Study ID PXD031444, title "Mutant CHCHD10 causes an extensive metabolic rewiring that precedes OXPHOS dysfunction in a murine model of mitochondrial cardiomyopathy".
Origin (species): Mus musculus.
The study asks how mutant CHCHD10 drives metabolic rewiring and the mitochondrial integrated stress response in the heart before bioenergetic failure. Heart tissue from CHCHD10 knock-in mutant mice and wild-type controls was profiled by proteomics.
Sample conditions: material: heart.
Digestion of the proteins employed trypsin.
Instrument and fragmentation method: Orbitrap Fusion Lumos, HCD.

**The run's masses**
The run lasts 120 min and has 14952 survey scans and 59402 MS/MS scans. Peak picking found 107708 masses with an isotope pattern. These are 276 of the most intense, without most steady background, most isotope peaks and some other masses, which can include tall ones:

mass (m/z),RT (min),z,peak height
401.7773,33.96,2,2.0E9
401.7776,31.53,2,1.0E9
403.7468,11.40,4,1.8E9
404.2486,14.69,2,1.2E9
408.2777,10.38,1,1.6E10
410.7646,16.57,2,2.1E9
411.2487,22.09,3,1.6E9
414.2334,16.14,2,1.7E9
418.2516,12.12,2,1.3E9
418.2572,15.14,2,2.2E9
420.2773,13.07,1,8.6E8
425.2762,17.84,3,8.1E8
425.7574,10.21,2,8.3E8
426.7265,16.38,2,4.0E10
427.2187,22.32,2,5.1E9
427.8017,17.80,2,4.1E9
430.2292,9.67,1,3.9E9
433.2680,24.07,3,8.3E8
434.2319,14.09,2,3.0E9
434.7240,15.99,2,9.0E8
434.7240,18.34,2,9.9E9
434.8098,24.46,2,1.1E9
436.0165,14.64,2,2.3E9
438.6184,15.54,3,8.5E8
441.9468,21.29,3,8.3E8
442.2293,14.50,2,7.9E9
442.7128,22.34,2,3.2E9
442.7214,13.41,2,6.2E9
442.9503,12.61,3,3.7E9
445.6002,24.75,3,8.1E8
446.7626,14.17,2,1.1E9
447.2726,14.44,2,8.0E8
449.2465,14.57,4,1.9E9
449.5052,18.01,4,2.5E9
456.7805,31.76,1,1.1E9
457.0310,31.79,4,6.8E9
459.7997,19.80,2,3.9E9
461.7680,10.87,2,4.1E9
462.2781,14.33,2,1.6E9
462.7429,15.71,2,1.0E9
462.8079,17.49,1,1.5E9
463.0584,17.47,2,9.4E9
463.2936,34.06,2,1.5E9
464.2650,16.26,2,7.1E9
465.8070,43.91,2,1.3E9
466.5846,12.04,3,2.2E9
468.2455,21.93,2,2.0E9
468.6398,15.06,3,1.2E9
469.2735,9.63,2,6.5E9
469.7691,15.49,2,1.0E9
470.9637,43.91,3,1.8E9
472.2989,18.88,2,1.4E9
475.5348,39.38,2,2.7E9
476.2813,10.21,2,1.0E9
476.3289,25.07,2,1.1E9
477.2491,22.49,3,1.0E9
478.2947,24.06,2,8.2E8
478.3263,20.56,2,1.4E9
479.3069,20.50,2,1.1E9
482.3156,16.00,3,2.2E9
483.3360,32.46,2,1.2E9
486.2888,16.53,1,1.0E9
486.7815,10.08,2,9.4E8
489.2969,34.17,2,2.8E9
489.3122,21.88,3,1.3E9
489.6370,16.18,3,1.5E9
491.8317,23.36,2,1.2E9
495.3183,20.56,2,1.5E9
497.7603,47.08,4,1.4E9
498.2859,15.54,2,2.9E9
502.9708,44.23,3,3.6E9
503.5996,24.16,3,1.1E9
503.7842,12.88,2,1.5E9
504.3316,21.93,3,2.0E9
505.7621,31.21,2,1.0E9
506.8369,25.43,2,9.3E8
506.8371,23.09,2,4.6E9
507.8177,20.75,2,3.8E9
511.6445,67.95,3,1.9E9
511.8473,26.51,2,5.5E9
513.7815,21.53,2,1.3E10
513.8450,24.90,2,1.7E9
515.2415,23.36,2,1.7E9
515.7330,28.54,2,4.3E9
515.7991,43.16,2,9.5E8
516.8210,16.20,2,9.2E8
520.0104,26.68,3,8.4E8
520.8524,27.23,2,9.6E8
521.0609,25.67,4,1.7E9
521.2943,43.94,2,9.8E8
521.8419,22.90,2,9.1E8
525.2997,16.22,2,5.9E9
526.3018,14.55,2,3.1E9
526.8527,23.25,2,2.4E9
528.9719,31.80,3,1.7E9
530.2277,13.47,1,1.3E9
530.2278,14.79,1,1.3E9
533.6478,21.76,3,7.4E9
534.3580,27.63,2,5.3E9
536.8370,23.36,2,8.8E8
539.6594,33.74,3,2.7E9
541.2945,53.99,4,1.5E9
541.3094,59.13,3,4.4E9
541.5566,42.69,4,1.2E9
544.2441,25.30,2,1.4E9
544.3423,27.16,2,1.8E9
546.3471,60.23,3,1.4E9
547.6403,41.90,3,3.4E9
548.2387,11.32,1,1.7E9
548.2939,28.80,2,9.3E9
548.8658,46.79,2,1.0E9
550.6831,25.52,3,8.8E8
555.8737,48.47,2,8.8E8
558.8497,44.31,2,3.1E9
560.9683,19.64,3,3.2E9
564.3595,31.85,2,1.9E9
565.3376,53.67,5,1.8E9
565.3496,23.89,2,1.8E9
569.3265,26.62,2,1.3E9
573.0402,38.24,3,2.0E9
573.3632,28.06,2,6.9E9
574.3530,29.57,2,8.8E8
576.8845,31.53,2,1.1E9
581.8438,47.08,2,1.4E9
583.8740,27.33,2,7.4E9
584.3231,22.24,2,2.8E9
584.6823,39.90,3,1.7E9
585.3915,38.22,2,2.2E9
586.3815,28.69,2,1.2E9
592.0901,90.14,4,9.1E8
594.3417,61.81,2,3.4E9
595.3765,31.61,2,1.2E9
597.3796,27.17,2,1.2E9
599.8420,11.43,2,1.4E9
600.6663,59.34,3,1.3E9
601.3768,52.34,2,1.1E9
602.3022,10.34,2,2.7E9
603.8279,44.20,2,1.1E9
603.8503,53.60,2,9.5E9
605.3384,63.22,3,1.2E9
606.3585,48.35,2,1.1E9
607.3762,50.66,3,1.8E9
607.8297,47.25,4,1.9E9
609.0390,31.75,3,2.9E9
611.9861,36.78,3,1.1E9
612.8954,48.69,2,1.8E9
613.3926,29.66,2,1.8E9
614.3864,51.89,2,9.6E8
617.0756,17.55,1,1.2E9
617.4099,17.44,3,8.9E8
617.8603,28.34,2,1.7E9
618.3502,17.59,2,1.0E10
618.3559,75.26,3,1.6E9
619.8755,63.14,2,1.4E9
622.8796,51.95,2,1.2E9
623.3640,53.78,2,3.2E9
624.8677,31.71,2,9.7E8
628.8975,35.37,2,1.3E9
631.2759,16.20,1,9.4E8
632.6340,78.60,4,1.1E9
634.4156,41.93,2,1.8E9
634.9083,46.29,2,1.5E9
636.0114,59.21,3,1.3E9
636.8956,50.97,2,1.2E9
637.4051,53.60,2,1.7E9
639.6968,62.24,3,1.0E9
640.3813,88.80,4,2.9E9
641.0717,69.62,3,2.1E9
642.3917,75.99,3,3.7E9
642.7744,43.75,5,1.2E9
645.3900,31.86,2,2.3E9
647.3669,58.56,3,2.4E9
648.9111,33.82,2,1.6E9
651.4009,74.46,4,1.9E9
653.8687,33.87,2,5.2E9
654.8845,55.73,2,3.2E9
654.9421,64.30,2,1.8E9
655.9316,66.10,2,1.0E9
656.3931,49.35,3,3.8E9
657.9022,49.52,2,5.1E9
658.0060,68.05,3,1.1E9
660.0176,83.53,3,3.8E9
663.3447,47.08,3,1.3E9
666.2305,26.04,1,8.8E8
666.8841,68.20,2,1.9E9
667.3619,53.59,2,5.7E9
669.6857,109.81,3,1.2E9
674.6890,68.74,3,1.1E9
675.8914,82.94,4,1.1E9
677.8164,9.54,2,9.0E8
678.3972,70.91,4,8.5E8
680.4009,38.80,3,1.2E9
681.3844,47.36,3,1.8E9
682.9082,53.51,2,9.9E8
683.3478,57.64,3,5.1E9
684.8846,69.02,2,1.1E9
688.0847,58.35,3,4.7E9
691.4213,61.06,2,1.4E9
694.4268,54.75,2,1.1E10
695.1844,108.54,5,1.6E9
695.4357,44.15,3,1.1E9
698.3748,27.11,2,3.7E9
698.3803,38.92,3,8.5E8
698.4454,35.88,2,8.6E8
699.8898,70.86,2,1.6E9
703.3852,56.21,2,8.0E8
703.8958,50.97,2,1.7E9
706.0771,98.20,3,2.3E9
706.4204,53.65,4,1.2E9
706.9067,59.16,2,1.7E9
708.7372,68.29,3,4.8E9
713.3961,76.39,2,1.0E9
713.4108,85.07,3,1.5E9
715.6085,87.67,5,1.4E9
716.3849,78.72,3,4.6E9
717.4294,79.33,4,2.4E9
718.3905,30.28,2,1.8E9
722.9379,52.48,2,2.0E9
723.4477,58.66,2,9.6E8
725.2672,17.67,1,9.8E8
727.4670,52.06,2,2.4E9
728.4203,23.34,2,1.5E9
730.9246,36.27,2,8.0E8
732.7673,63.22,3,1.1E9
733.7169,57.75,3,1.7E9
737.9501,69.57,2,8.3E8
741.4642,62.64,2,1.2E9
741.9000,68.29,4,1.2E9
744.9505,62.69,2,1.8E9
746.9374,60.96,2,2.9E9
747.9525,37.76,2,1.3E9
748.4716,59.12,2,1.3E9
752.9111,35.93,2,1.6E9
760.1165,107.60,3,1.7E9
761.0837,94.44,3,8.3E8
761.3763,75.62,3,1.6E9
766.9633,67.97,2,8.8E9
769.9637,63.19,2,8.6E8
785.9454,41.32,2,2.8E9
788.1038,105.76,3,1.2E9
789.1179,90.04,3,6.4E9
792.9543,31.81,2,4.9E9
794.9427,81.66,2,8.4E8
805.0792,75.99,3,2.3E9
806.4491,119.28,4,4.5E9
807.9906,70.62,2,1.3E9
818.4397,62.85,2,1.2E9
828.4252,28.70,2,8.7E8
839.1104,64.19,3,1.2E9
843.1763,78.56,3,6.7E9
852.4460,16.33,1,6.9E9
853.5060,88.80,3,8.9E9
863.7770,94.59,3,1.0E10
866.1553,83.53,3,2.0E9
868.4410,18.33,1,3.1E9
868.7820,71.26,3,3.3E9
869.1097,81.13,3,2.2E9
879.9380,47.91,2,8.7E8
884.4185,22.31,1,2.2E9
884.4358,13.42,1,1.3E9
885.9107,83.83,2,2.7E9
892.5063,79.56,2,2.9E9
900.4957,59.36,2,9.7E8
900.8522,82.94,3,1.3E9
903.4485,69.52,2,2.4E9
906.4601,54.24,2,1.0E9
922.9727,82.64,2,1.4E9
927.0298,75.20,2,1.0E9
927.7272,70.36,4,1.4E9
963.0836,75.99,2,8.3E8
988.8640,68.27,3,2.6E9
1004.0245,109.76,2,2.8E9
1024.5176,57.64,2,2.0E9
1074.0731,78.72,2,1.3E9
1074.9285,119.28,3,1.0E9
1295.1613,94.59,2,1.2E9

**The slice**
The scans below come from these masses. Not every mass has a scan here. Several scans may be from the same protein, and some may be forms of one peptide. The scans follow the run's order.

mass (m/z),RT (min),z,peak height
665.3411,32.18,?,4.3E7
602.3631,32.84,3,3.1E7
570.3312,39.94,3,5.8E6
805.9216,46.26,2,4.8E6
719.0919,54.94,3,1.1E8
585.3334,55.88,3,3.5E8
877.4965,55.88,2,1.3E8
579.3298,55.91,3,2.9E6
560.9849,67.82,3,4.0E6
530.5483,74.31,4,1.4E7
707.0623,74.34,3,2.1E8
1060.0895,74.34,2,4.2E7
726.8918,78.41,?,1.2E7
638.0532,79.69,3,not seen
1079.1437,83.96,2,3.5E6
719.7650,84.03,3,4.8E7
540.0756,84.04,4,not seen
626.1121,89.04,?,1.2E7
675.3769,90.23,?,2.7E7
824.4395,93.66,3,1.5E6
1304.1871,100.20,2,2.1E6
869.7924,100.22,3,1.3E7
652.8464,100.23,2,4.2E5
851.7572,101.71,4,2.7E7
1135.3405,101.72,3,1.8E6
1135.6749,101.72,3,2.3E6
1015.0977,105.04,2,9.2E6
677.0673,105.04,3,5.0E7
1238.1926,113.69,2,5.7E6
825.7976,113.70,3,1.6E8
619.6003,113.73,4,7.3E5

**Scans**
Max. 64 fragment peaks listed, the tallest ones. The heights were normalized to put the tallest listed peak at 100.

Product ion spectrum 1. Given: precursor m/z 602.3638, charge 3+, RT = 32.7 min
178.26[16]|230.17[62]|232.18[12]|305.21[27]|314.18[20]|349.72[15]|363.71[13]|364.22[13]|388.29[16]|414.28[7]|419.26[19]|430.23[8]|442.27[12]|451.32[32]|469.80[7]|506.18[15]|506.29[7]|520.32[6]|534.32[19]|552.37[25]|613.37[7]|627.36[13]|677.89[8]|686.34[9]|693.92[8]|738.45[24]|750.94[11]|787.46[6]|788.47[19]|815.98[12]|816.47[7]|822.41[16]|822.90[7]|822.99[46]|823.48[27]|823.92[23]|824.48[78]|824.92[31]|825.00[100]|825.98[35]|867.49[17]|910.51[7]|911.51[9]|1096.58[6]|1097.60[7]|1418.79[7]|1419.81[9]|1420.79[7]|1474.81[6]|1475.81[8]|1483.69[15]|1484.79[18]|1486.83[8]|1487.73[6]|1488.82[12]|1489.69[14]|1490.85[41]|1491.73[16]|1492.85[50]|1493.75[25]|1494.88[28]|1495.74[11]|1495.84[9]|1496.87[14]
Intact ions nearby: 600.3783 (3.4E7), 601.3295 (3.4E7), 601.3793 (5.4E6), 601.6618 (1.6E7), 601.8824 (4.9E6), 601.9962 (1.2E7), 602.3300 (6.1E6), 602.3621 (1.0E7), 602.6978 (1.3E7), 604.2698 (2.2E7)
Peak assignments:
mz,ion
451.32,y1 +K(+304.21)
552.37,y2 +T
738.45,y3 +W
867.49,y4 +E
693.92,y6²⁺ +SK(+304.21)
419.26,b1 +(+304.21)-N
506.29,b2 +S
469.80,b3²⁺ +K(+304.21)
534.32,b4²⁺ +E
627.36,b5²⁺ +W
677.89,b6²⁺ +T
305.21,cleaved tag
Interpretation: (+304.21)-NSK(+304.21)EWTK(+304.21) (90%)
Source protein: Glycogen phosphorylase, brain form (Pygb, Q8CI94)

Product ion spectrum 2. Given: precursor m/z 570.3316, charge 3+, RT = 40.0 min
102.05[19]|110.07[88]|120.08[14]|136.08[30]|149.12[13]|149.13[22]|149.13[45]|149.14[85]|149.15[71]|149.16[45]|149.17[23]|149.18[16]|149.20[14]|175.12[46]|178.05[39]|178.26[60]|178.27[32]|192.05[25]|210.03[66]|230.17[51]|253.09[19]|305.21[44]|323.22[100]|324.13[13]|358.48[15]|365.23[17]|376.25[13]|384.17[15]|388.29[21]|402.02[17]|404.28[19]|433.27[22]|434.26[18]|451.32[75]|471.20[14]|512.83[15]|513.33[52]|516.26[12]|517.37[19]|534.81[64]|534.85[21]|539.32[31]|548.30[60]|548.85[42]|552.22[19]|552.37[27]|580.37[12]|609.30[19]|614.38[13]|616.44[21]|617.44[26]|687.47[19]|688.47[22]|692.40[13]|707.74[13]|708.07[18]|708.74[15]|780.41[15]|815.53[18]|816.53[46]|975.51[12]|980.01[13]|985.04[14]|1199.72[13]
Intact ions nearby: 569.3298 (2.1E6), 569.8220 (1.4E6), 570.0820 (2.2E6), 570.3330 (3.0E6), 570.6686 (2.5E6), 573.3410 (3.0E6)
Peak assignments: -
Interpretation: no reliable match

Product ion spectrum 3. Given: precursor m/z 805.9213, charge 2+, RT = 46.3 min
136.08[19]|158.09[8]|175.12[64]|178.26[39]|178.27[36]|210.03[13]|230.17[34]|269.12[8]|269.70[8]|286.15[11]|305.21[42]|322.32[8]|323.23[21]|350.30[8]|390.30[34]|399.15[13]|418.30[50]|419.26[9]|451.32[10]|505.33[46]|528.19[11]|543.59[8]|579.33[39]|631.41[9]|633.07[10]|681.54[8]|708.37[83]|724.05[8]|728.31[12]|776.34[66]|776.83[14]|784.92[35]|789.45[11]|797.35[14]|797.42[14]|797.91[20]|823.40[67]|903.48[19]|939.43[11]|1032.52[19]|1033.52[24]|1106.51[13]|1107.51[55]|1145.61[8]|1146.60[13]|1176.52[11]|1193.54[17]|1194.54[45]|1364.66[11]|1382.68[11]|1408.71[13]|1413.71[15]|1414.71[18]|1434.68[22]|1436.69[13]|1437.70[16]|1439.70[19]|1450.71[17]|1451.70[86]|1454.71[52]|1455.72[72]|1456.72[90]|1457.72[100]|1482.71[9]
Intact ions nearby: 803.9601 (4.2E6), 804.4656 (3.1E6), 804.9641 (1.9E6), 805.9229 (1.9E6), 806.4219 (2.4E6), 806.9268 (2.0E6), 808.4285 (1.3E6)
Peak assignments:
mz,ion
175.12,y1 +R
579.33,y4 +LYQ
708.37,y5 +E
823.40,y6 +D
1106.51,y9 +PAD
1193.54,y10 +S
418.30,b1 +(+304.21)-L
505.33,b2 +S
903.48,b6
1032.52,b7 +E
1145.61,b8 +L
158.09,y1-NH3
286.15,y2-NH3
1176.52,y10-NH3
390.30,a1
399.15,PADD internal
528.19,PADDE internal
136.08,imm Y
305.21,cleaved tag
1033.52,b7 iso1
Interpretation: (+304.21)-LSPADDELYQR (99%)
Source protein: NADH dehydrogenase [ubiquinone] 1 alpha subcomplex assembly factor 3 (Ndufaf3, Q9JKL4)

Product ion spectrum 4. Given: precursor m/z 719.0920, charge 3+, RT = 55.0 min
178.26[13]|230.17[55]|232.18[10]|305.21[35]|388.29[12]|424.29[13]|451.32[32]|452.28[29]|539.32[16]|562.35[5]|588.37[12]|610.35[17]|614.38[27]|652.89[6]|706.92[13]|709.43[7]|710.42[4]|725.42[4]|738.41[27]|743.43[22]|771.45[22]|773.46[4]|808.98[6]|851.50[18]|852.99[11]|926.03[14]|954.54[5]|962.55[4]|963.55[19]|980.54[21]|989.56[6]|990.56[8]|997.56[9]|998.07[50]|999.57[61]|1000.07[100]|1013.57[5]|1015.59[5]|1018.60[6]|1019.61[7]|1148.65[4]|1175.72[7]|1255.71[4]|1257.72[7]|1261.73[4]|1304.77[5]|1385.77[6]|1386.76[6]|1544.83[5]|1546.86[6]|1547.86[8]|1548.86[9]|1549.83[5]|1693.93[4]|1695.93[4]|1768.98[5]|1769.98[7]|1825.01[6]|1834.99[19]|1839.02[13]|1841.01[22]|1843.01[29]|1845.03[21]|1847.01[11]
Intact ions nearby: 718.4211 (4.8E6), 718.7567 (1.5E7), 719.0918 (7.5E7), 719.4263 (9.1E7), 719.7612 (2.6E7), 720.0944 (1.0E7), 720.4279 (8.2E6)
Peak assignments:
mz,ion
451.32,y1 +K(+304.21)
614.38,y2 +Y
743.43,y3 +E
1175.72,y4 +K(+304.21)
588.37,y4²⁺
1304.77,y5 +E
652.89,y5²⁺
709.43,y6²⁺ +L
773.46,y7²⁺ +Q
808.98,y8²⁺ +A
452.28,b1 +(+304.21)-F
539.32,b2 +S
610.35,b3 +A
738.41,b4 +Q
851.50,b5 +L
980.54,b6 +E
706.92,b7²⁺ +K(+304.21)
771.45,b8²⁺ +E
725.42,y3-H2O
424.29,a1
710.42,a4
305.21,cleaved tag
Interpretation: (+304.21)-FSAQLEK(+304.21)EYK(+304.21) (99%)
Source protein: Glycogen phosphorylase, brain form (Pygb, Q8CI94)

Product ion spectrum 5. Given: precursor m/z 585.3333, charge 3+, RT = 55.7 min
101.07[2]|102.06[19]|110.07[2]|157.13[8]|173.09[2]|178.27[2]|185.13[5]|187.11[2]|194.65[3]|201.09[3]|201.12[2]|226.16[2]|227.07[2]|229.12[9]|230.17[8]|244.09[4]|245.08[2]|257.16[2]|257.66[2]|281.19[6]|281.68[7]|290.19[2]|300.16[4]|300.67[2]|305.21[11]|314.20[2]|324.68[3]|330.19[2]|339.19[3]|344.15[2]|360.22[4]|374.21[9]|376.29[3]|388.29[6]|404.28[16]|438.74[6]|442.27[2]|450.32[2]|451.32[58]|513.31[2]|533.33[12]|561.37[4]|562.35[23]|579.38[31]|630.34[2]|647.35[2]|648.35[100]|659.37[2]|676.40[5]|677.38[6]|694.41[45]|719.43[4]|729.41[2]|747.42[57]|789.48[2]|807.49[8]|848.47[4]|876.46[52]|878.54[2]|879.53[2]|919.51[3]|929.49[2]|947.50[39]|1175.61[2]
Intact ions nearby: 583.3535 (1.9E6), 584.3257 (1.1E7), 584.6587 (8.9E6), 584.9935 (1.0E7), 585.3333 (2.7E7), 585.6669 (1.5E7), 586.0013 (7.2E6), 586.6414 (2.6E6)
Peak assignments:
mz,ion
451.32,y1 +K(+304.21)
226.16,y1²⁺
579.38,y2 +Q
290.19,y2²⁺
694.41,y3 +D
807.49,y4 +L
878.54,y5 +A
404.28,b1 +(+304.21)-V
533.33,b2 +E
648.35,b3 +D
747.42,b4 +V
876.46,b5 +E
947.50,b6 +A
1175.61,b8 +LD
561.37,y2-H2O
562.35,y2-NH3
281.68,y2-NH3²⁺
676.40,y3-H2O
677.38,y3-NH3
339.19,y3-NH3²⁺
789.48,y4-H2O
630.34,b3-H2O
729.41,b4-H2O
929.49,b6-H2O
376.29,a1
719.43,a4
848.47,a5
919.51,a6
157.13,AL-CO internal
173.09,EA-CO internal
185.13,AL internal
201.09,EA internal
201.12,VE-CO internal
227.07,ED-H2O internal
229.12,VE internal
244.09,DQ internal
245.08,ED internal
300.16,VEA internal
344.15,EDV internal
101.07,imm Q
102.06,imm E
305.21,cleaved tag
879.53,y5 iso1
Interpretation: (+304.21)-VEDVEALDQK(+304.21) (99%)
Source protein: Glycogen phosphorylase, brain form (Pygb, Q8CI94)

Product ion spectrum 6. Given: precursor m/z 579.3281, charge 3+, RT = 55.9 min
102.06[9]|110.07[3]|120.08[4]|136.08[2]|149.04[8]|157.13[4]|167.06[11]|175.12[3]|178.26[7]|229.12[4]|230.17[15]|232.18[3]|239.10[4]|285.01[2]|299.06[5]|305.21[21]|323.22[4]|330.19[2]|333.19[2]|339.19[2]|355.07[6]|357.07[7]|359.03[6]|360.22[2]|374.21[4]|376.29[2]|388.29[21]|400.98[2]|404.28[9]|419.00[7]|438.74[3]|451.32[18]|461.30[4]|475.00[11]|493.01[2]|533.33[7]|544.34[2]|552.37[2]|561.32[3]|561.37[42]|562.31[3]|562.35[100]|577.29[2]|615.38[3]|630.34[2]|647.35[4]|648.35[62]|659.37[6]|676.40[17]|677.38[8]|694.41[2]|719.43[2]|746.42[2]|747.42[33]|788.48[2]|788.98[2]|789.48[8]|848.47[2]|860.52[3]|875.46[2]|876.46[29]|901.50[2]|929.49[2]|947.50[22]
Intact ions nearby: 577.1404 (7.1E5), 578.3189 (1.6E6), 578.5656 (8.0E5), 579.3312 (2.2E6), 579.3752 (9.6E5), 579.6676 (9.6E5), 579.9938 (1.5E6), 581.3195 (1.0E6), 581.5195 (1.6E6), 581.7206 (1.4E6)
Peak assignments:
mz,ion
451.32,y1 +K(+304.21)
676.40,y3 +D(-18.01)Q
789.48,y4 +L
860.52,y5 +A
404.28,b1 +(+304.21)-V
533.33,b2 +E
648.35,b3 +D
747.42,b4 +V
876.46,b5 +E
947.50,b6 +A
561.37,y2-H2O
562.35,y2-NH3
659.37,y3-NH3
330.19,y3-NH3²⁺
630.34,b3-H2O
929.49,b6-H2O
376.29,a1
719.43,a4
848.47,a5
229.12,VE internal
102.06,imm E
305.21,cleaved tag
Interpretation: (+304.21)-VEDVEALD(-18.01)QK(+304.21) (30%)
Source protein: Glycogen phosphorylase, brain form (Pygb, Q8CI94), if the peptide is right

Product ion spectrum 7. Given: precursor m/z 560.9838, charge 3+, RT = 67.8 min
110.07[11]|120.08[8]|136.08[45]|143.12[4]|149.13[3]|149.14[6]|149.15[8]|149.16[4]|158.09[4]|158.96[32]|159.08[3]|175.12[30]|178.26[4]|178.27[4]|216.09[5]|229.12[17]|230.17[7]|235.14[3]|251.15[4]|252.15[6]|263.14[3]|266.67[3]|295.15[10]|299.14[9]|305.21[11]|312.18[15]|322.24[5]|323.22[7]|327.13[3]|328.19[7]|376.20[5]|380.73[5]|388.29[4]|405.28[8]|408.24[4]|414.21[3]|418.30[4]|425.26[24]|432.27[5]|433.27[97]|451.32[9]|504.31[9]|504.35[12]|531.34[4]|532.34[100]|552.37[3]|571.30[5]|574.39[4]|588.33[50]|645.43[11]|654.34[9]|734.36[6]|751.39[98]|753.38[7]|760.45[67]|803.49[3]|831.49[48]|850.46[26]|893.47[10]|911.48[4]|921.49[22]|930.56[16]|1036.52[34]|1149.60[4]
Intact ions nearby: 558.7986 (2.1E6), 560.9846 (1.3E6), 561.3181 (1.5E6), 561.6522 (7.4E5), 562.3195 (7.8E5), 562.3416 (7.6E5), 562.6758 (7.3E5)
Peak assignments:
mz,ion
175.12,y1 +R
312.18,y2 +H
425.26,y3 +L
588.33,y4 +Y
751.39,y5 +Y
376.20,y5²⁺
850.46,y6 +V
921.49,y7 +A
1036.52,y8 +D
1149.60,y9 +L
433.27,b1 +(+304.21)-Q
532.34,b2 +V
645.43,b3 +L
760.45,b4 +D
831.49,b5 +A
930.56,b6 +V
158.09,y1-NH3
295.15,y2-NH3
408.24,y3-NH3
571.30,y4-NH3
734.36,y5-NH3
405.28,a1
504.35,a2
803.49,a5
229.12,LD internal
235.14,VY-CO internal
251.15,LH internal
263.14,VY internal
299.14,YY-CO internal
327.13,YY internal
328.19,VLD internal
414.21,YLH internal
110.07,imm H
136.08,imm Y
305.21,cleaved tag
Interpretation: (+304.21)-QVLDAVYYLHR (99%)
Source protein: Calcium/calmodulin-dependent protein kinase type 1D (Camk1d, Q8BW96)

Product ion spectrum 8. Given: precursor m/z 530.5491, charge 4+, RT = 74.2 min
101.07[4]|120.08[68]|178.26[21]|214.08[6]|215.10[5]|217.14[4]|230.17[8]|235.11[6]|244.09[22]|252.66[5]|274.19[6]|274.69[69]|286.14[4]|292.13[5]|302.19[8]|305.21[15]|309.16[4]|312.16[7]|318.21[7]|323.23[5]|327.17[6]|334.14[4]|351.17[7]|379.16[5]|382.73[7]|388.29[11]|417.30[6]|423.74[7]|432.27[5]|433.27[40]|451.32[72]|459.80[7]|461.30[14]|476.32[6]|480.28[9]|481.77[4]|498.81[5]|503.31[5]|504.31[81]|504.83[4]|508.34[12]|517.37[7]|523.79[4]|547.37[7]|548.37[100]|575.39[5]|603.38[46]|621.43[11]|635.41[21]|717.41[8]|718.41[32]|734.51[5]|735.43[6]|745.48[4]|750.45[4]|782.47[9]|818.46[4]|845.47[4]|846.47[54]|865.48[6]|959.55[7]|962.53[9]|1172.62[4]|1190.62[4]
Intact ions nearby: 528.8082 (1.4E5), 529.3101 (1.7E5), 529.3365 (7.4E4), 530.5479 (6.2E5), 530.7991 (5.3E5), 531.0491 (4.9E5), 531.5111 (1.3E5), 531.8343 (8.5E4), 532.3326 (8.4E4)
Peak assignments:
mz,ion
451.32,y1 +K(+304.21)
548.37,y2 +P
274.69,y2²⁺
635.41,y3 +S
318.21,y3²⁺
782.47,y4 +F
433.27,b1 +(+304.21)-Q
504.31,b2 +A
603.38,b3 +V
718.41,b4 +D
846.47,b5 +Q
959.55,b6 +I
382.73,y4-H2O²⁺
1172.62,b9-H2O
476.32,a2
575.39,a3
215.10,VD internal
235.11,FS internal
244.09,DQ internal
286.14,AVD internal
292.13,SGF internal
379.16,SSGF internal
101.07,imm Q
120.08,imm F
305.21,cleaved tag
Interpretation: (+304.21)-QAVDQISSGFFSPK(+304.21) (99%)
Source protein: Glycogen phosphorylase, brain form (Pygb, Q8CI94)

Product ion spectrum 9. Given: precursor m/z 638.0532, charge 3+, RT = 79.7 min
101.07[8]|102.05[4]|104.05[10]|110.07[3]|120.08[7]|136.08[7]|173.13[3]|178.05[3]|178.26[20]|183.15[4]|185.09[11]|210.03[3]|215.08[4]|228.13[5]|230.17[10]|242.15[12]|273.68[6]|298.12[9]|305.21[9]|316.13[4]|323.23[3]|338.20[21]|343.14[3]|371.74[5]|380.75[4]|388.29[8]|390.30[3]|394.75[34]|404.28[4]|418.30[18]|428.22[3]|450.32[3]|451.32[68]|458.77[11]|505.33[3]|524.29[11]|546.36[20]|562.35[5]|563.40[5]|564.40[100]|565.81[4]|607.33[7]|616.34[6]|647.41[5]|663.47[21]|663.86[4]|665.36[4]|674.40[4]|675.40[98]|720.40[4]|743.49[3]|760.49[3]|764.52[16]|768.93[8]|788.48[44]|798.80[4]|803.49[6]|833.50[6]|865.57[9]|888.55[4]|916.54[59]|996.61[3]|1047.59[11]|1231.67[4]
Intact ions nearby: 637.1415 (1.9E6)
Peak assignments:
mz,ion
451.32,y1 +K(+304.21)
564.40,y2 +L
663.47,y3 +V
764.52,y4 +T
865.57,y5 +T
996.61,y6 +M
418.30,b1 +(+304.21)-I
546.36,b2 +Q
675.40,b3 +E
788.48,b4 +L
916.54,b5 +Q
1047.59,b6 +M
1231.67,b8-H2O
390.30,a1
647.41,a3
760.49,a4
888.55,a5
242.15,LQ internal
101.07,imm Q
102.05,imm E
104.05,imm M
305.21,cleaved tag
Interpretation: (+304.21)-IQELQMTTVLK(+304.21) (99%)
Source protein: Threonine synthase-like 2 (Thnsl2, Q80W22)

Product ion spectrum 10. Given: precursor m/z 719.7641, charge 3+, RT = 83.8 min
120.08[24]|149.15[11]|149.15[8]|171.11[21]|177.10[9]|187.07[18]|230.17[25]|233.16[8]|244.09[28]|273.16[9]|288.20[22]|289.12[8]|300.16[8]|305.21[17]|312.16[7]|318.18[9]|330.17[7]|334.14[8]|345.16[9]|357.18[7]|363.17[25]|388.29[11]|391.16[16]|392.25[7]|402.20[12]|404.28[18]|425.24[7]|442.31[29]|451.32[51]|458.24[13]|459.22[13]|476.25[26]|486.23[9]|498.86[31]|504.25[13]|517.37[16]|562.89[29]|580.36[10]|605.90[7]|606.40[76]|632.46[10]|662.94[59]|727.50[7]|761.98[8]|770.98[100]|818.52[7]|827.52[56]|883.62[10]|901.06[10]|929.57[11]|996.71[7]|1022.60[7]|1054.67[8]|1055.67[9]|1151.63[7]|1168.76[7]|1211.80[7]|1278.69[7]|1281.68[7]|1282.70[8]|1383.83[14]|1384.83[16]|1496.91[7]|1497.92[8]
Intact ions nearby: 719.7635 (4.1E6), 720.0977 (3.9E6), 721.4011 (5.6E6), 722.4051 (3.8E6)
Peak assignments:
mz,ion
451.32,y1 +K(+304.21)
883.62,y2 +K(+304.21)
442.31,y2²⁺
996.71,y3 +L
498.86,y3²⁺
562.89,y4²⁺ +Q
1211.80,y5 +S
606.40,y5²⁺
662.94,y6²⁺ +L
770.98,y8²⁺ +TD
827.52,y9²⁺ +L
901.06,y10²⁺ +F
929.57,y11²⁺ +G
1022.60,y13²⁺ +GE
171.11,b2 +IG
300.16,b3 +E
357.18,b4 +G
504.25,b5 +F
761.98,y8-H2O²⁺
818.52,y9-H2O²⁺
486.23,b5-H2O
476.25,a5
187.07,GE internal
244.09,GEG internal
312.16,LTD-H2O internal
318.18,GFL internal
330.17,LTD internal
334.14,EGF internal
391.16,GEGF internal
120.08,imm F
305.21,cleaved tag
Interpretation: IGEGFLTDLSQLK(+304.21)K(+304.21) (99%)
Source protein: Glycogen phosphorylase, brain form (Pygb, Q8CI94)

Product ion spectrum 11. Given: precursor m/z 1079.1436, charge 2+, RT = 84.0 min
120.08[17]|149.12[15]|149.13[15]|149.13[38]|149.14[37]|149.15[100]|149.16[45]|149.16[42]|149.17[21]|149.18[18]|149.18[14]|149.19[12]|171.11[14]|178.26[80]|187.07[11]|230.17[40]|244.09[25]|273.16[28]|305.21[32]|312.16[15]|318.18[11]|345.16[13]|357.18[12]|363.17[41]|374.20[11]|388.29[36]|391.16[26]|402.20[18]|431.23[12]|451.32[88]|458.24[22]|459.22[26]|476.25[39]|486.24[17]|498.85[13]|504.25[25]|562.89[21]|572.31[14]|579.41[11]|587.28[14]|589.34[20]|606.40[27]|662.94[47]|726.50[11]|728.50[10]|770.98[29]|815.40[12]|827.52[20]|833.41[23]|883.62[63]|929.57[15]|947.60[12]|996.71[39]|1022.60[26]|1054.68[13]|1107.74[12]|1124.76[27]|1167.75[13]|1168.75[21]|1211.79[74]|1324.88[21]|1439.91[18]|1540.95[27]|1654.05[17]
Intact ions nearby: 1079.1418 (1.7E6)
Same neutral mass as scan 10, at another charge and at about the same time. Recurring here: that scan's y1, y2, y3, y5, y8²⁺, y9²⁺, y11²⁺ and y13²⁺.
Peak assignments:
mz,ion
451.32,y1 +K(+304.21)
883.62,y2 +K(+304.21)
996.71,y3 +L
1124.76,y4 +Q
1211.79,y5 +S
1324.88,y6 +L
1439.91,y7 +D
1540.95,y8 +T
770.98,y8²⁺
1654.05,y9 +L
827.52,y9²⁺
929.57,y11²⁺ +GF
1022.60,y13²⁺ +GE
171.11,b2 +IG
357.18,b4 +EG
504.25,b5 +F
833.41,b8 +LTD
1107.74,y4-NH3
486.24,b5-H2O
815.40,b8-H2O
476.25,a5
244.09,GEG internal
318.18,GFL internal
391.16,GEGF internal
120.08,imm F
305.21,cleaved tag
Interpretation: IGEGFLTDLSQLK(+304.21)K(+304.21) (99%)
Source protein: Glycogen phosphorylase, brain form (Pygb, Q8CI94)

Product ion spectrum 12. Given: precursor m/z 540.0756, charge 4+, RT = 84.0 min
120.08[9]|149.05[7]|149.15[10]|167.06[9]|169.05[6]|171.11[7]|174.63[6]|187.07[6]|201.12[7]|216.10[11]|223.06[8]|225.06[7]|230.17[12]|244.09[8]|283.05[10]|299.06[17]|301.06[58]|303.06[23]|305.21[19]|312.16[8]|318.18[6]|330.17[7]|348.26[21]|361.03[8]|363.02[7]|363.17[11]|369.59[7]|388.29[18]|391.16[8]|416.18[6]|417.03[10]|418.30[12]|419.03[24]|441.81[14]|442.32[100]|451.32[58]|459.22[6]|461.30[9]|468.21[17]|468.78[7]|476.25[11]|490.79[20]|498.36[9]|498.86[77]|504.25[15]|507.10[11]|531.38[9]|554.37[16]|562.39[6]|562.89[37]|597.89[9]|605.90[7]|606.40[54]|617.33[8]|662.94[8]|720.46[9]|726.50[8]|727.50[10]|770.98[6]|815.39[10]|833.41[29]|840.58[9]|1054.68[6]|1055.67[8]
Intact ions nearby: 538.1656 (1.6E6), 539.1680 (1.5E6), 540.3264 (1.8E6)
Same neutral mass as scan 11, in a different charge state and at about the same time. The peaks in common include that scan's b2, b5, b8, y1 and y8²⁺.
Peak assignments:
mz,ion
451.32,y1 +K(+304.21)
442.32,y2²⁺ +K(+304.21)
498.86,y3²⁺ +L
562.89,y4²⁺ +Q
606.40,y5²⁺ +S
662.94,y6²⁺ +L
720.46,y7²⁺ +D
770.98,y8²⁺ +T
171.11,b2 +IG
504.25,b5 +EGF
617.33,b6 +L
833.41,b8 +TD
554.37,y4-NH3²⁺
597.89,y5-NH3²⁺
815.39,b8-H2O
476.25,a5
187.07,GE internal
201.12,LS internal
216.10,SQ internal
244.09,GEG internal
312.16,LTD-H2O internal
318.18,GFL internal
330.17,LTD internal
391.16,GEGF internal
120.08,imm F
305.21,cleaved tag
Interpretation: IGEGFLTDLSQLK(+304.21)K(+304.21) (99%)
Source protein: Glycogen phosphorylase, brain form (Pygb, Q8CI94)

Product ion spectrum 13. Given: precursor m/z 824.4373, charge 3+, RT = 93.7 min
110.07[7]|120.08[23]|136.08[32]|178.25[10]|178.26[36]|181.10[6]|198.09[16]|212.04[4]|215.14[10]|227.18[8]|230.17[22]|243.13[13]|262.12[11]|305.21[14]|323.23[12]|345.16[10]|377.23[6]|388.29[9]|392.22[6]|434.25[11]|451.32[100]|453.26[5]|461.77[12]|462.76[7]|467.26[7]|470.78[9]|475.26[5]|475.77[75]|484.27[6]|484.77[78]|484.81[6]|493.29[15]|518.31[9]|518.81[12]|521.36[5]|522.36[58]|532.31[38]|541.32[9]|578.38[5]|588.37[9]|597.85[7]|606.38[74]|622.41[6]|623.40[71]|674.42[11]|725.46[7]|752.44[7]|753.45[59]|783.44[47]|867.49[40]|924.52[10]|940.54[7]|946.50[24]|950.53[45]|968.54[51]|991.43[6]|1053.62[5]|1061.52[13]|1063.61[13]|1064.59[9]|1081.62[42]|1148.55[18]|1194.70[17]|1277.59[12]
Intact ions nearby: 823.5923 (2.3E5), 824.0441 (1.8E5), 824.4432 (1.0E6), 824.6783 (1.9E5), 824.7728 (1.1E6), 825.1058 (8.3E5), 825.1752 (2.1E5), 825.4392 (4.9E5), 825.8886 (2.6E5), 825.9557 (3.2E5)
Peak assignments:
mz,ion
451.32,y1 +K(+304.21)
522.36,y2 +A
623.40,y3 +T
783.44,y4 +C(+57.02)
392.22,y4²⁺
946.50,y5 +Y
1061.52,y6 +D
1148.55,y7 +S
1277.59,y8 +E
493.29,b2 +(+304.21)-ST
606.38,b3 +L
753.45,b4 +F
867.49,b5 +N
968.54,b6 +T
1081.62,b7 +L
1194.70,b8 +L
588.37,b3-H2O
950.53,b6-H2O
1063.61,b7-H2O
1064.59,b7-NH3
578.38,a3
725.46,a4
940.54,a6
1053.62,a7
215.14,TL internal
227.18,LL internal
243.13,LE internal
262.12,FN internal
120.08,imm F
136.08,imm Y
305.21,cleaved tag
Interpretation: (+304.21)-STLFNTLLESDYC(+57.02)TAK(+304.21) (99%)
Source protein: Nitric oxide-associated protein 1 (Noa1, Q9JJG9)

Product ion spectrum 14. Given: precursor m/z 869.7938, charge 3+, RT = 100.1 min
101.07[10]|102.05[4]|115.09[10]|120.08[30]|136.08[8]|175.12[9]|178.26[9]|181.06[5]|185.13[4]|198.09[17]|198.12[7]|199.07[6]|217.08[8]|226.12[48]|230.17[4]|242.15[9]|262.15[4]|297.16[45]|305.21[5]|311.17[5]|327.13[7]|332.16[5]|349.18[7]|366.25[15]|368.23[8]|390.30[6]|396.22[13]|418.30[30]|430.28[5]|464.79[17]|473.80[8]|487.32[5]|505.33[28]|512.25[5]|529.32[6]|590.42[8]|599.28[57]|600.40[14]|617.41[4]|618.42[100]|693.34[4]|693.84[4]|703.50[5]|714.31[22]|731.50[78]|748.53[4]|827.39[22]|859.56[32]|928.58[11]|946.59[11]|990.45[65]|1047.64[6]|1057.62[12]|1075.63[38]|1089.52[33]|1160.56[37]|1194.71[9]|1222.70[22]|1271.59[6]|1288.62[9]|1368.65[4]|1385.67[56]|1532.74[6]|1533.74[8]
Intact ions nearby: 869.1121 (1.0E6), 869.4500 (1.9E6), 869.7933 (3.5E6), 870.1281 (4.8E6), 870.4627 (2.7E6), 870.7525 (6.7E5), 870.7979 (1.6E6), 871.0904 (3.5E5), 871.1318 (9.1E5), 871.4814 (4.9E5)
Peak assignments:
mz,ion
175.12,y1 +R
262.15,y2 +S
349.18,y3 +S
512.25,y4 +Y
599.28,y5 +S
714.31,y6 +D
827.39,y7 +I
990.45,y8 +Y
1089.52,y9 +V
1160.56,y10 +A
1288.62,y11 +Q
1385.67,y12 +P
693.34,y12²⁺
1532.74,y13 +F
418.30,b1 +(+304.21)-I
505.33,b2 +S
618.42,b3 +L
731.50,b4 +L
859.56,b5 +Q
946.59,b6 +S
1075.63,b7 +E
1222.70,b8 +F
332.16,y3-NH3
1271.59,y11-NH3
1368.65,y12-NH3
487.32,b2-H2O
600.40,b3-H2O
928.58,b6-H2O
1057.62,b7-H2O
390.30,a1
590.42,a3
703.50,a4
1047.64,a7
1194.71,a8
198.12,PQ-CO internal
199.07,SE-H2O internal
217.08,SE internal
226.12,PQ internal
242.15,LQ internal
297.16,PQA internal
396.22,PQAV internal
101.07,imm Q
102.05,imm E
120.08,imm F
136.08,imm Y
305.21,cleaved tag
693.84,y12²⁺ iso1
1533.74,y13 iso1
Interpretation: (+304.21)-ISLLQSEFPQAVYIDSYSSR (99%)
Source protein: NADH dehydrogenase [ubiquinone] 1 alpha subcomplex assembly factor 3 (Ndufaf3, Q9JKL4)

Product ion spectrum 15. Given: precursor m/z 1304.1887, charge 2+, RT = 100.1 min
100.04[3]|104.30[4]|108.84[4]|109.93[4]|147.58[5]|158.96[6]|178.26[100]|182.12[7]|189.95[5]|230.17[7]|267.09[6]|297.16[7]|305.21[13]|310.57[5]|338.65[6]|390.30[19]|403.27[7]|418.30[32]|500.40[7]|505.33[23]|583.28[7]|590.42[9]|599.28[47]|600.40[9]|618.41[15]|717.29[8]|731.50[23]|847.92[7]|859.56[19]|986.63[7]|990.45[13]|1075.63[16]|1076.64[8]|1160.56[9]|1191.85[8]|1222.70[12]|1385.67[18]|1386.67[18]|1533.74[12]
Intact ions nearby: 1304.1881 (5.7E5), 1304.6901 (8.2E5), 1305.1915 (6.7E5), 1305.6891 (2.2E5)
Same neutral mass as scan 14, at another charge and at about the same time. Shared peaks include scan 14's b4, b5, b7, b8, y5, y8, y10 and y12.
Peak assignments:
mz,ion
599.28,y5
990.45,y8 +YID
1160.56,y10 +AV
1385.67,y12 +PQ
418.30,b1 +(+304.21)-I
505.33,b2 +S
618.41,b3 +L
731.50,b4 +L
859.56,b5 +Q
1075.63,b7 +SE
1222.70,b8 +F
600.40,b3-H2O
390.30,a1
590.42,a3
297.16,PQA internal
305.21,cleaved tag
1386.67,y12 iso1
Interpretation: (+304.21)-ISLLQSEFPQAVYIDSYSSR (99%)
Source protein: NADH dehydrogenase [ubiquinone] 1 alpha subcomplex assembly factor 3 (Ndufaf3, Q9JKL4)

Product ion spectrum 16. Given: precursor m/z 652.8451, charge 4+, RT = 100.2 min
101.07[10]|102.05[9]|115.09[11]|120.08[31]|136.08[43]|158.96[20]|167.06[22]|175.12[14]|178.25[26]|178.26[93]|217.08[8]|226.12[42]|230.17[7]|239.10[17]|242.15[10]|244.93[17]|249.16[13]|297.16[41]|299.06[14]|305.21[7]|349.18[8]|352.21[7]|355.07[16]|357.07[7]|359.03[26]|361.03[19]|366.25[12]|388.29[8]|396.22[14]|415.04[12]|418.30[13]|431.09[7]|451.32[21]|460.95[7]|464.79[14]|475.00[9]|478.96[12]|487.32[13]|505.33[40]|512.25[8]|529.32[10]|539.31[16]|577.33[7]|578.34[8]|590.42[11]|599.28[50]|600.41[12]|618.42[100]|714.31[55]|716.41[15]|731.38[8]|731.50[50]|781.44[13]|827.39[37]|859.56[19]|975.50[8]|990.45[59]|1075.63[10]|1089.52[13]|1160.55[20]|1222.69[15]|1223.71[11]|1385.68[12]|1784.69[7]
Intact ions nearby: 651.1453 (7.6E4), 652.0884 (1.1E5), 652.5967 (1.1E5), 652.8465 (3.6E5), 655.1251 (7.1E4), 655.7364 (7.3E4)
Peak assignments:
mz,ion
175.12,y1 +R
349.18,y3 +SS
512.25,y4 +Y
599.28,y5 +S
714.31,y6 +D
827.39,y7 +I
990.45,y8 +Y
1089.52,y9 +V
1160.55,y10 +A
1385.68,y12 +PQ
418.30,b1 +(+304.21)-I
505.33,b2 +S
618.42,b3 +L
731.50,b4 +L
859.56,b5 +Q
1075.63,b7 +SE
1222.69,b8 +F
487.32,b2-H2O
600.41,b3-H2O
590.42,a3
217.08,SE internal
226.12,PQ internal
242.15,LQ internal
297.16,PQA internal
396.22,PQAV internal
101.07,imm Q
102.05,imm E
120.08,imm F
136.08,imm Y
305.21,cleaved tag
Interpretation: (+304.21)-ISLLQSEFPQAVYIDSYSSR as its M+1 isotope (95%)
Source protein: NADH dehydrogenase [ubiquinone] 1 alpha subcomplex assembly factor 3 (Ndufaf3, Q9JKL4)

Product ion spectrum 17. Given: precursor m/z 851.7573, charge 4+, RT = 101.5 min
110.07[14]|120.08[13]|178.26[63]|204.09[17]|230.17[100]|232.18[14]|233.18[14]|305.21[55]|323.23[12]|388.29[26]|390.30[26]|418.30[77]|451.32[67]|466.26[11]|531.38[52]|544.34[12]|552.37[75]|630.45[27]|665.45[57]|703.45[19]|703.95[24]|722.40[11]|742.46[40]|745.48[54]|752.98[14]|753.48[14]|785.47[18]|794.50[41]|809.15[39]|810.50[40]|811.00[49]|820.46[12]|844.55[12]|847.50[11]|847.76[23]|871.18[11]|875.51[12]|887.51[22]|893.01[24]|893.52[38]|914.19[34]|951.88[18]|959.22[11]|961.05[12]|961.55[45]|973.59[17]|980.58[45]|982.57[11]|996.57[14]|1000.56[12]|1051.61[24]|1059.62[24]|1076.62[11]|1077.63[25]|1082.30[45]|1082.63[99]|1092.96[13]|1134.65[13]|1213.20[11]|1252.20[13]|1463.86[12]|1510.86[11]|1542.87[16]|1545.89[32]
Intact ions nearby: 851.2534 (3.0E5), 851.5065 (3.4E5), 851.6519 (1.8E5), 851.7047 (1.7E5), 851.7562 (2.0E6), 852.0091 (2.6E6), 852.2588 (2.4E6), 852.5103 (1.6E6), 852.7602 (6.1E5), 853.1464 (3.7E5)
Peak assignments:
mz,ion
451.32,y1 +K(+304.21)
552.37,y2 +T
665.45,y3 +I
794.50,y4 +E
980.58,y5 +W
1051.61,y6 +A
742.46,y7²⁺ +K(+304.21)
893.01,y9²⁺ +WD
418.30,b1 +(+304.21)-I
531.38,b2 +L
630.45,b3 +V
745.48,b4 +D
844.55,b5 +V
973.59,b6 +E
703.45,b7²⁺ +K(+304.21)
752.98,b8²⁺ +V
810.50,b9²⁺ +D
961.05,b11²⁺ +WD
390.30,a1
847.50,precursor-NH3⁴⁺
305.21,cleaved tag
703.95,b7²⁺ iso1
753.48,b8²⁺ iso1
811.00,b9²⁺ iso1
847.76,precursor-NH3⁴⁺ iso1
893.52,y9²⁺ iso1
Interpretation: (+304.21)-ILVDVEK(+304.21)VDWDK(+304.21)AWEITK(+304.21) (99%)
Source protein: Glycogen phosphorylase, brain form (Pygb, Q8CI94)

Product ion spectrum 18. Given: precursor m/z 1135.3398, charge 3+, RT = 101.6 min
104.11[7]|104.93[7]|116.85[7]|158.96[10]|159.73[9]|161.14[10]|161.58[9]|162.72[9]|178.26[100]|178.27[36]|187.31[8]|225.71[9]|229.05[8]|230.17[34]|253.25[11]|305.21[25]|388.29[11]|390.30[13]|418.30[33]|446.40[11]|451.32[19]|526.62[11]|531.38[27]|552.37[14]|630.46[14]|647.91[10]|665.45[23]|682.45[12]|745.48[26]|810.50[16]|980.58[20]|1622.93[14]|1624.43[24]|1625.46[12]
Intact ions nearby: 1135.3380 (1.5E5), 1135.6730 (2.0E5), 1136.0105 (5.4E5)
Same neutral mass as scan 17, in a different charge state and at about the same time. Recurring here: scan 17's b2, b3, b4, b9²⁺, y1, y2, y3 and y5.
Peak assignments:
mz,ion
451.32,y1 +K(+304.21)
552.37,y2 +T
665.45,y3 +I
980.58,y5 +WE
418.30,b1 +(+304.21)-I
531.38,b2 +L
630.46,b3 +V
745.48,b4 +D
810.50,b9²⁺
390.30,a1
305.21,cleaved tag
Interpretation: (+304.21)-ILVDVEK(+304.21)VDWDK(+304.21)AWEITK(+304.21) (99%)
Source protein: Glycogen phosphorylase, brain form (Pygb, Q8CI94)

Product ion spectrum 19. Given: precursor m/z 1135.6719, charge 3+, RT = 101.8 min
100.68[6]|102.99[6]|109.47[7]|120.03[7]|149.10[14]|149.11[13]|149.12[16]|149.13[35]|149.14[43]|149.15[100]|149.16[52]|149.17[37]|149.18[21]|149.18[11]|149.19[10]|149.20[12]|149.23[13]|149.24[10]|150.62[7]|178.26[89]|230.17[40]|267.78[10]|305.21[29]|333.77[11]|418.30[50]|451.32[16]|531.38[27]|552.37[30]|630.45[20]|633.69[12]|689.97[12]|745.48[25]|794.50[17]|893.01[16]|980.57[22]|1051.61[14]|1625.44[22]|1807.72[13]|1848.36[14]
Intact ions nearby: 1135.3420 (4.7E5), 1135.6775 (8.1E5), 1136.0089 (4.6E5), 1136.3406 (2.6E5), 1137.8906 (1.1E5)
Peak assignments:
mz,ion
451.32,y1 +K(+304.21)
552.37,y2 +T
794.50,y4 +EI
980.57,y5 +W
1051.61,y6 +A
893.01,y9²⁺ +WDK(+304.21)
418.30,b1 +(+304.21)-I
531.38,b2 +L
630.45,b3 +V
745.48,b4 +D
305.21,cleaved tag
Interpretation: (+304.21)-ILVDVEK(+304.21)VDWDK(+304.21)AWEITK(+304.21) as its M+1 isotope (99%)
Source protein: Glycogen phosphorylase, brain form (Pygb, Q8CI94)

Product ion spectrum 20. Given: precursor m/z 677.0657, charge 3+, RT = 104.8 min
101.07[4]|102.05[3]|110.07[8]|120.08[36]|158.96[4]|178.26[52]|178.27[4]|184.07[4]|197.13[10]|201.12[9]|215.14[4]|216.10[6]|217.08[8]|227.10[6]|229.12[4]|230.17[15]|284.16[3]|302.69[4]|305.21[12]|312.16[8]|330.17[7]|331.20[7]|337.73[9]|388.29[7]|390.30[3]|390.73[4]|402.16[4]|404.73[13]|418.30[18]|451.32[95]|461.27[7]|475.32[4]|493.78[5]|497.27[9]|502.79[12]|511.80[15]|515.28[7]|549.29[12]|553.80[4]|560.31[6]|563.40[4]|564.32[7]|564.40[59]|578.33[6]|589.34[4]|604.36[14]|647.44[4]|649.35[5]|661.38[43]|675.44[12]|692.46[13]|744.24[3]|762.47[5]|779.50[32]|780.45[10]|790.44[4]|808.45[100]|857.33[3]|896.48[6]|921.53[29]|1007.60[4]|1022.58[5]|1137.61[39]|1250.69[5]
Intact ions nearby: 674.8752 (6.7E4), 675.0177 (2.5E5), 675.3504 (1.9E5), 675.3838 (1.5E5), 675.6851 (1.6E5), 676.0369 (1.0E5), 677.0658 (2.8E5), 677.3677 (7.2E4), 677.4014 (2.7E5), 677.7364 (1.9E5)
Peak assignments:
mz,ion
451.32,y1 +K(+304.21)
564.40,y2 +L
692.46,y3 +Q
779.50,y4 +S
1007.60,y6 +DL
418.30,b1 +(+304.21)-I
475.32,b2 +G
604.36,b3 +E
661.38,b4 +G
808.45,b5 +F
921.53,b6 +L
1022.58,b7 +T
1137.61,b8 +D
1250.69,b9 +L
675.44,y3-NH3
762.47,y4-NH3
790.44,b5-H2O
390.30,a1
197.13,LT-H2O internal
201.12,LS internal
215.14,LT internal
216.10,SQ internal
217.08,TD internal
229.12,DL internal
312.16,LTD-H2O internal
330.17,LTD internal
101.07,imm Q
102.05,imm E
120.08,imm F
305.21,cleaved tag
Interpretation: (+304.21)-IGEGFLTDLSQLK(+304.21) (99%)
Source protein: Glycogen phosphorylase, brain form (Pygb, Q8CI94)

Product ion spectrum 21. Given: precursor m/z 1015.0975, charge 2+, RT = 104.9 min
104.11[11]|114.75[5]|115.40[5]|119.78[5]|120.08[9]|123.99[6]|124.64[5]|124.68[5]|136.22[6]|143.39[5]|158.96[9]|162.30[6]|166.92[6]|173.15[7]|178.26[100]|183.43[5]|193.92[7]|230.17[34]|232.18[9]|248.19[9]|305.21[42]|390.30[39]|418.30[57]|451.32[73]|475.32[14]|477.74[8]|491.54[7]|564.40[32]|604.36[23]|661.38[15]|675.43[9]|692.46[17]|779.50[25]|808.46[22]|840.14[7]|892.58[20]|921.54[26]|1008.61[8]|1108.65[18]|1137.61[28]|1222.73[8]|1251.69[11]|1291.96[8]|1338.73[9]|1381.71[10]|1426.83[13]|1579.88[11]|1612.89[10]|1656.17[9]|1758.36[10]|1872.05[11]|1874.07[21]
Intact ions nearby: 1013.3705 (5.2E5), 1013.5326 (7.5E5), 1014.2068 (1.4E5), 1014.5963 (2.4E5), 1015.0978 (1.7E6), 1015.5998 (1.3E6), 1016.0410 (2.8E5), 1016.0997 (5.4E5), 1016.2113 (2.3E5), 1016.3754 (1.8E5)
Same neutral mass as scan 20, in a different charge state and at about the same time. The peaks in common include scan 20's b4, b5, b6, b8, y1, y2, y3 and y4.
Peak assignments:
mz,ion
451.32,y1 +K(+304.21)
564.40,y2 +L
692.46,y3 +Q
779.50,y4 +S
892.58,y5 +L
1108.65,y7 +TD
418.30,b1 +(+304.21)-I
475.32,b2 +G
604.36,b3 +E
661.38,b4 +G
808.46,b5 +F
921.54,b6 +L
1137.61,b8 +TD
675.43,y3-NH3
390.30,a1
120.08,imm F
305.21,cleaved tag
Interpretation: (+304.21)-IGEGFLTDLSQLK(+304.21) (99%)
Source protein: Glycogen phosphorylase, brain form (Pygb, Q8CI94)

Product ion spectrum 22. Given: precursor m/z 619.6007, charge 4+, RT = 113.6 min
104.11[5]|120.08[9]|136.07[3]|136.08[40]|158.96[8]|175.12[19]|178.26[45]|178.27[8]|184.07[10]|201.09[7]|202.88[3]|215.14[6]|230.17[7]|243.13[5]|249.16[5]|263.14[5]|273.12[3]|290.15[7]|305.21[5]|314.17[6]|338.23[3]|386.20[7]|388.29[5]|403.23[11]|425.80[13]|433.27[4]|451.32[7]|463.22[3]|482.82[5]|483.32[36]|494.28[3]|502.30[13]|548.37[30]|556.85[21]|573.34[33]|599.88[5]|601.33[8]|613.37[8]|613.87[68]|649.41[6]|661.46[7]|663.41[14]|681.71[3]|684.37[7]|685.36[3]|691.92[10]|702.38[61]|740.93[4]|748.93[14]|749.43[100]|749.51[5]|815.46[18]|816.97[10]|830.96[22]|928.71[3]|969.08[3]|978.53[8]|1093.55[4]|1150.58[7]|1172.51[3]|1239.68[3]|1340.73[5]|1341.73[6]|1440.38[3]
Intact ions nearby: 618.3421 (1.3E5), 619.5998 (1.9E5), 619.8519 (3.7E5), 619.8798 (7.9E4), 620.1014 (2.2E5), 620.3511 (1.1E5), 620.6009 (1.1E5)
Peak assignments:
mz,ion
175.12,y1 +R
290.15,y2 +D
403.23,y3 +L
502.30,y4 +V
573.34,y5 +A
702.38,y6 +E
815.46,y7 +I
978.53,y8 +Y
1093.55,y9 +D
1150.58,y10 +G
425.80,b2²⁺ +(+304.21)-LK(+304.21)
483.32,b3²⁺ +D
556.85,b4²⁺ +F
613.87,b5²⁺ +N
663.41,b6²⁺ +V
691.92,b7²⁺ +G
749.43,b8²⁺ +D
830.96,b9²⁺ +Y
273.12,y2-NH3
386.20,y3-NH3
684.37,y6-H2O
740.93,b8-NH3²⁺
201.09,EA internal
215.14,IE-CO internal
243.13,IE internal
314.17,IEA internal
120.08,imm F
136.08,imm Y
305.21,cleaved tag
Interpretation: (+304.21)-LK(+304.21)DFNVGDYIEAVLDR (99%)
Source protein: Glycogen phosphorylase, brain form (Pygb, Q8CI94)

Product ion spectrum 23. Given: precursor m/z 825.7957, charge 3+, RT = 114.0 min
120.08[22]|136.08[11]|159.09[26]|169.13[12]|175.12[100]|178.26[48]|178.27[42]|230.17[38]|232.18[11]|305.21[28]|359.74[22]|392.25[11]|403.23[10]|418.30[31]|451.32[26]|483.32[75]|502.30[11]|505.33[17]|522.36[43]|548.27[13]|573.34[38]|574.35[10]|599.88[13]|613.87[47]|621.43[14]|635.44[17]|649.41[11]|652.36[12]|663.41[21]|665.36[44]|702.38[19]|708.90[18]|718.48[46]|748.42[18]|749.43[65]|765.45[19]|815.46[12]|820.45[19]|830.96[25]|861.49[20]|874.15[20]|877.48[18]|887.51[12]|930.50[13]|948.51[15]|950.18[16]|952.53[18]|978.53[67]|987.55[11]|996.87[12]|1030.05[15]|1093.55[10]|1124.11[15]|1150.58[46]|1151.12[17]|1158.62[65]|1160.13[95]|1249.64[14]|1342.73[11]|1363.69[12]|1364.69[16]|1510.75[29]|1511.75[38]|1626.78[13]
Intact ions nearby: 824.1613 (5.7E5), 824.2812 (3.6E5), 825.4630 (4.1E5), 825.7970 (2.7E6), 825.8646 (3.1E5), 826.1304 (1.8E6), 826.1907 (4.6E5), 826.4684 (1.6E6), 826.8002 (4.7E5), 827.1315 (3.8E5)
Same neutral mass as scan 22, at another charge and at about the same time. The peaks in common include scan 22's y3, y4, y5, y6, y7, y8, y9 and y10.
Peak assignments:
mz,ion
175.12,y1 +R
403.23,y3 +LD
502.30,y4 +V
573.34,y5 +A
702.38,y6 +E
815.46,y7 +I
978.53,y8 +Y
1093.55,y9 +D
1150.58,y10 +G
1249.64,y11 +V
1363.69,y12 +N
1510.75,y13 +F
418.30,b1 +(+304.21)-L
483.32,b3²⁺ +K(+304.21)D
613.87,b5²⁺ +FN
663.41,b6²⁺ +V
749.43,b8²⁺ +GD
830.96,b9²⁺ +Y
887.51,b10²⁺ +I
987.55,b12²⁺ +EA
120.08,imm F
136.08,imm Y
305.21,cleaved tag
1364.69,y12 iso1
1511.75,y13 iso1
Interpretation: (+304.21)-LK(+304.21)DFNVGDYIEAVLDR (99%)
Source protein: Glycogen phosphorylase, brain form (Pygb, Q8CI94)

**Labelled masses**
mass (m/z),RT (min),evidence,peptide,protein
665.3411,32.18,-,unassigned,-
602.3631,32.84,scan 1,(+304.21)-NSK(+304.21)EWTK(+304.21),Pygb
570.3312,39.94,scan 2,unassigned,-
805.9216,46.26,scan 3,(+304.21)-LSPADDELYQR,Ndufaf3
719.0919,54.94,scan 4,(+304.21)-FSAQLEK(+304.21)EYK(+304.21),Pygb
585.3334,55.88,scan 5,(+304.21)-VEDVEALDQK(+304.21),Pygb
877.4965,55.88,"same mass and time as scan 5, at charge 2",(+304.21)-VEDVEALDQK(+304.21),Pygb
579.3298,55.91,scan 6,(+304.21)-VEDVEALD(-18.01)QK(+304.21) (only a guess),"Pygb, if the peptide is right"
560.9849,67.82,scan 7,(+304.21)-QVLDAVYYLHR,Camk1d
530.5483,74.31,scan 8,(+304.21)-QAVDQISSGFFSPK(+304.21),Pygb
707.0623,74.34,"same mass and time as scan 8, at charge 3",(+304.21)-QAVDQISSGFFSPK(+304.21),Pygb
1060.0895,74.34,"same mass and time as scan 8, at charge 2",(+304.21)-QAVDQISSGFFSPK(+304.21),Pygb
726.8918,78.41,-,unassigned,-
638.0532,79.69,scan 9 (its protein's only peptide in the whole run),(+304.21)-IQELQMTTVLK(+304.21),Thnsl2 (rests on one peptide)
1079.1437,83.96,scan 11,IGEGFLTDLSQLK(+304.21)K(+304.21),Pygb
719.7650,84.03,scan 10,IGEGFLTDLSQLK(+304.21)K(+304.21),Pygb
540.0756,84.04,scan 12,IGEGFLTDLSQLK(+304.21)K(+304.21),Pygb
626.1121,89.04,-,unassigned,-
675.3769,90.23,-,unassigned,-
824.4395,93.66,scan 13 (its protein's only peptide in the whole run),(+304.21)-STLFNTLLESDYC(+57.02)TAK(+304.21),Noa1 (rests on one peptide)
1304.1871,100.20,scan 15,(+304.21)-ISLLQSEFPQAVYIDSYSSR,Ndufaf3
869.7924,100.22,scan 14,(+304.21)-ISLLQSEFPQAVYIDSYSSR,Ndufaf3
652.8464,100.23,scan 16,(+304.21)-ISLLQSEFPQAVYIDSYSSR as its M+1 isotope,Ndufaf3
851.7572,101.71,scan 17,(+304.21)-ILVDVEK(+304.21)VDWDK(+304.21)AWEITK(+304.21),Pygb
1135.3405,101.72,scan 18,(+304.21)-ILVDVEK(+304.21)VDWDK(+304.21)AWEITK(+304.21),Pygb
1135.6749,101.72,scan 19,(+304.21)-ILVDVEK(+304.21)VDWDK(+304.21)AWEITK(+304.21) as its M+1 isotope,Pygb
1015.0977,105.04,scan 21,(+304.21)-IGEGFLTDLSQLK(+304.21),Pygb
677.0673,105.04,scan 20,(+304.21)-IGEGFLTDLSQLK(+304.21),Pygb
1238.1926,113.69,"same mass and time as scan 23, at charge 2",(+304.21)-LK(+304.21)DFNVGDYIEAVLDR,Pygb
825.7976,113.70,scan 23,(+304.21)-LK(+304.21)DFNVGDYIEAVLDR,Pygb
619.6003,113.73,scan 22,(+304.21)-LK(+304.21)DFNVGDYIEAVLDR,Pygb

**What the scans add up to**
- Scans 1, 4, 5, 8, 10, 11, 12, 17, 18, 19, 20, 21, 22 and 23: 8 peptides of Glycogen phosphorylase, brain form (Pygb, Q8CI94). These scans cover residues 255-270, 353-370, 508-521, 546-555, 716-725, 741-754 and 794-800 of its 843 residues. Scan 6 may belong here too.
- Scans 3, 14, 15 and 16: 2 peptides of NADH dehydrogenase [ubiquinone] 1 alpha subcomplex assembly factor 3 (Ndufaf3, Q9JKL4). These scans cover residues 35-45 and 48-67 of its 185 residues.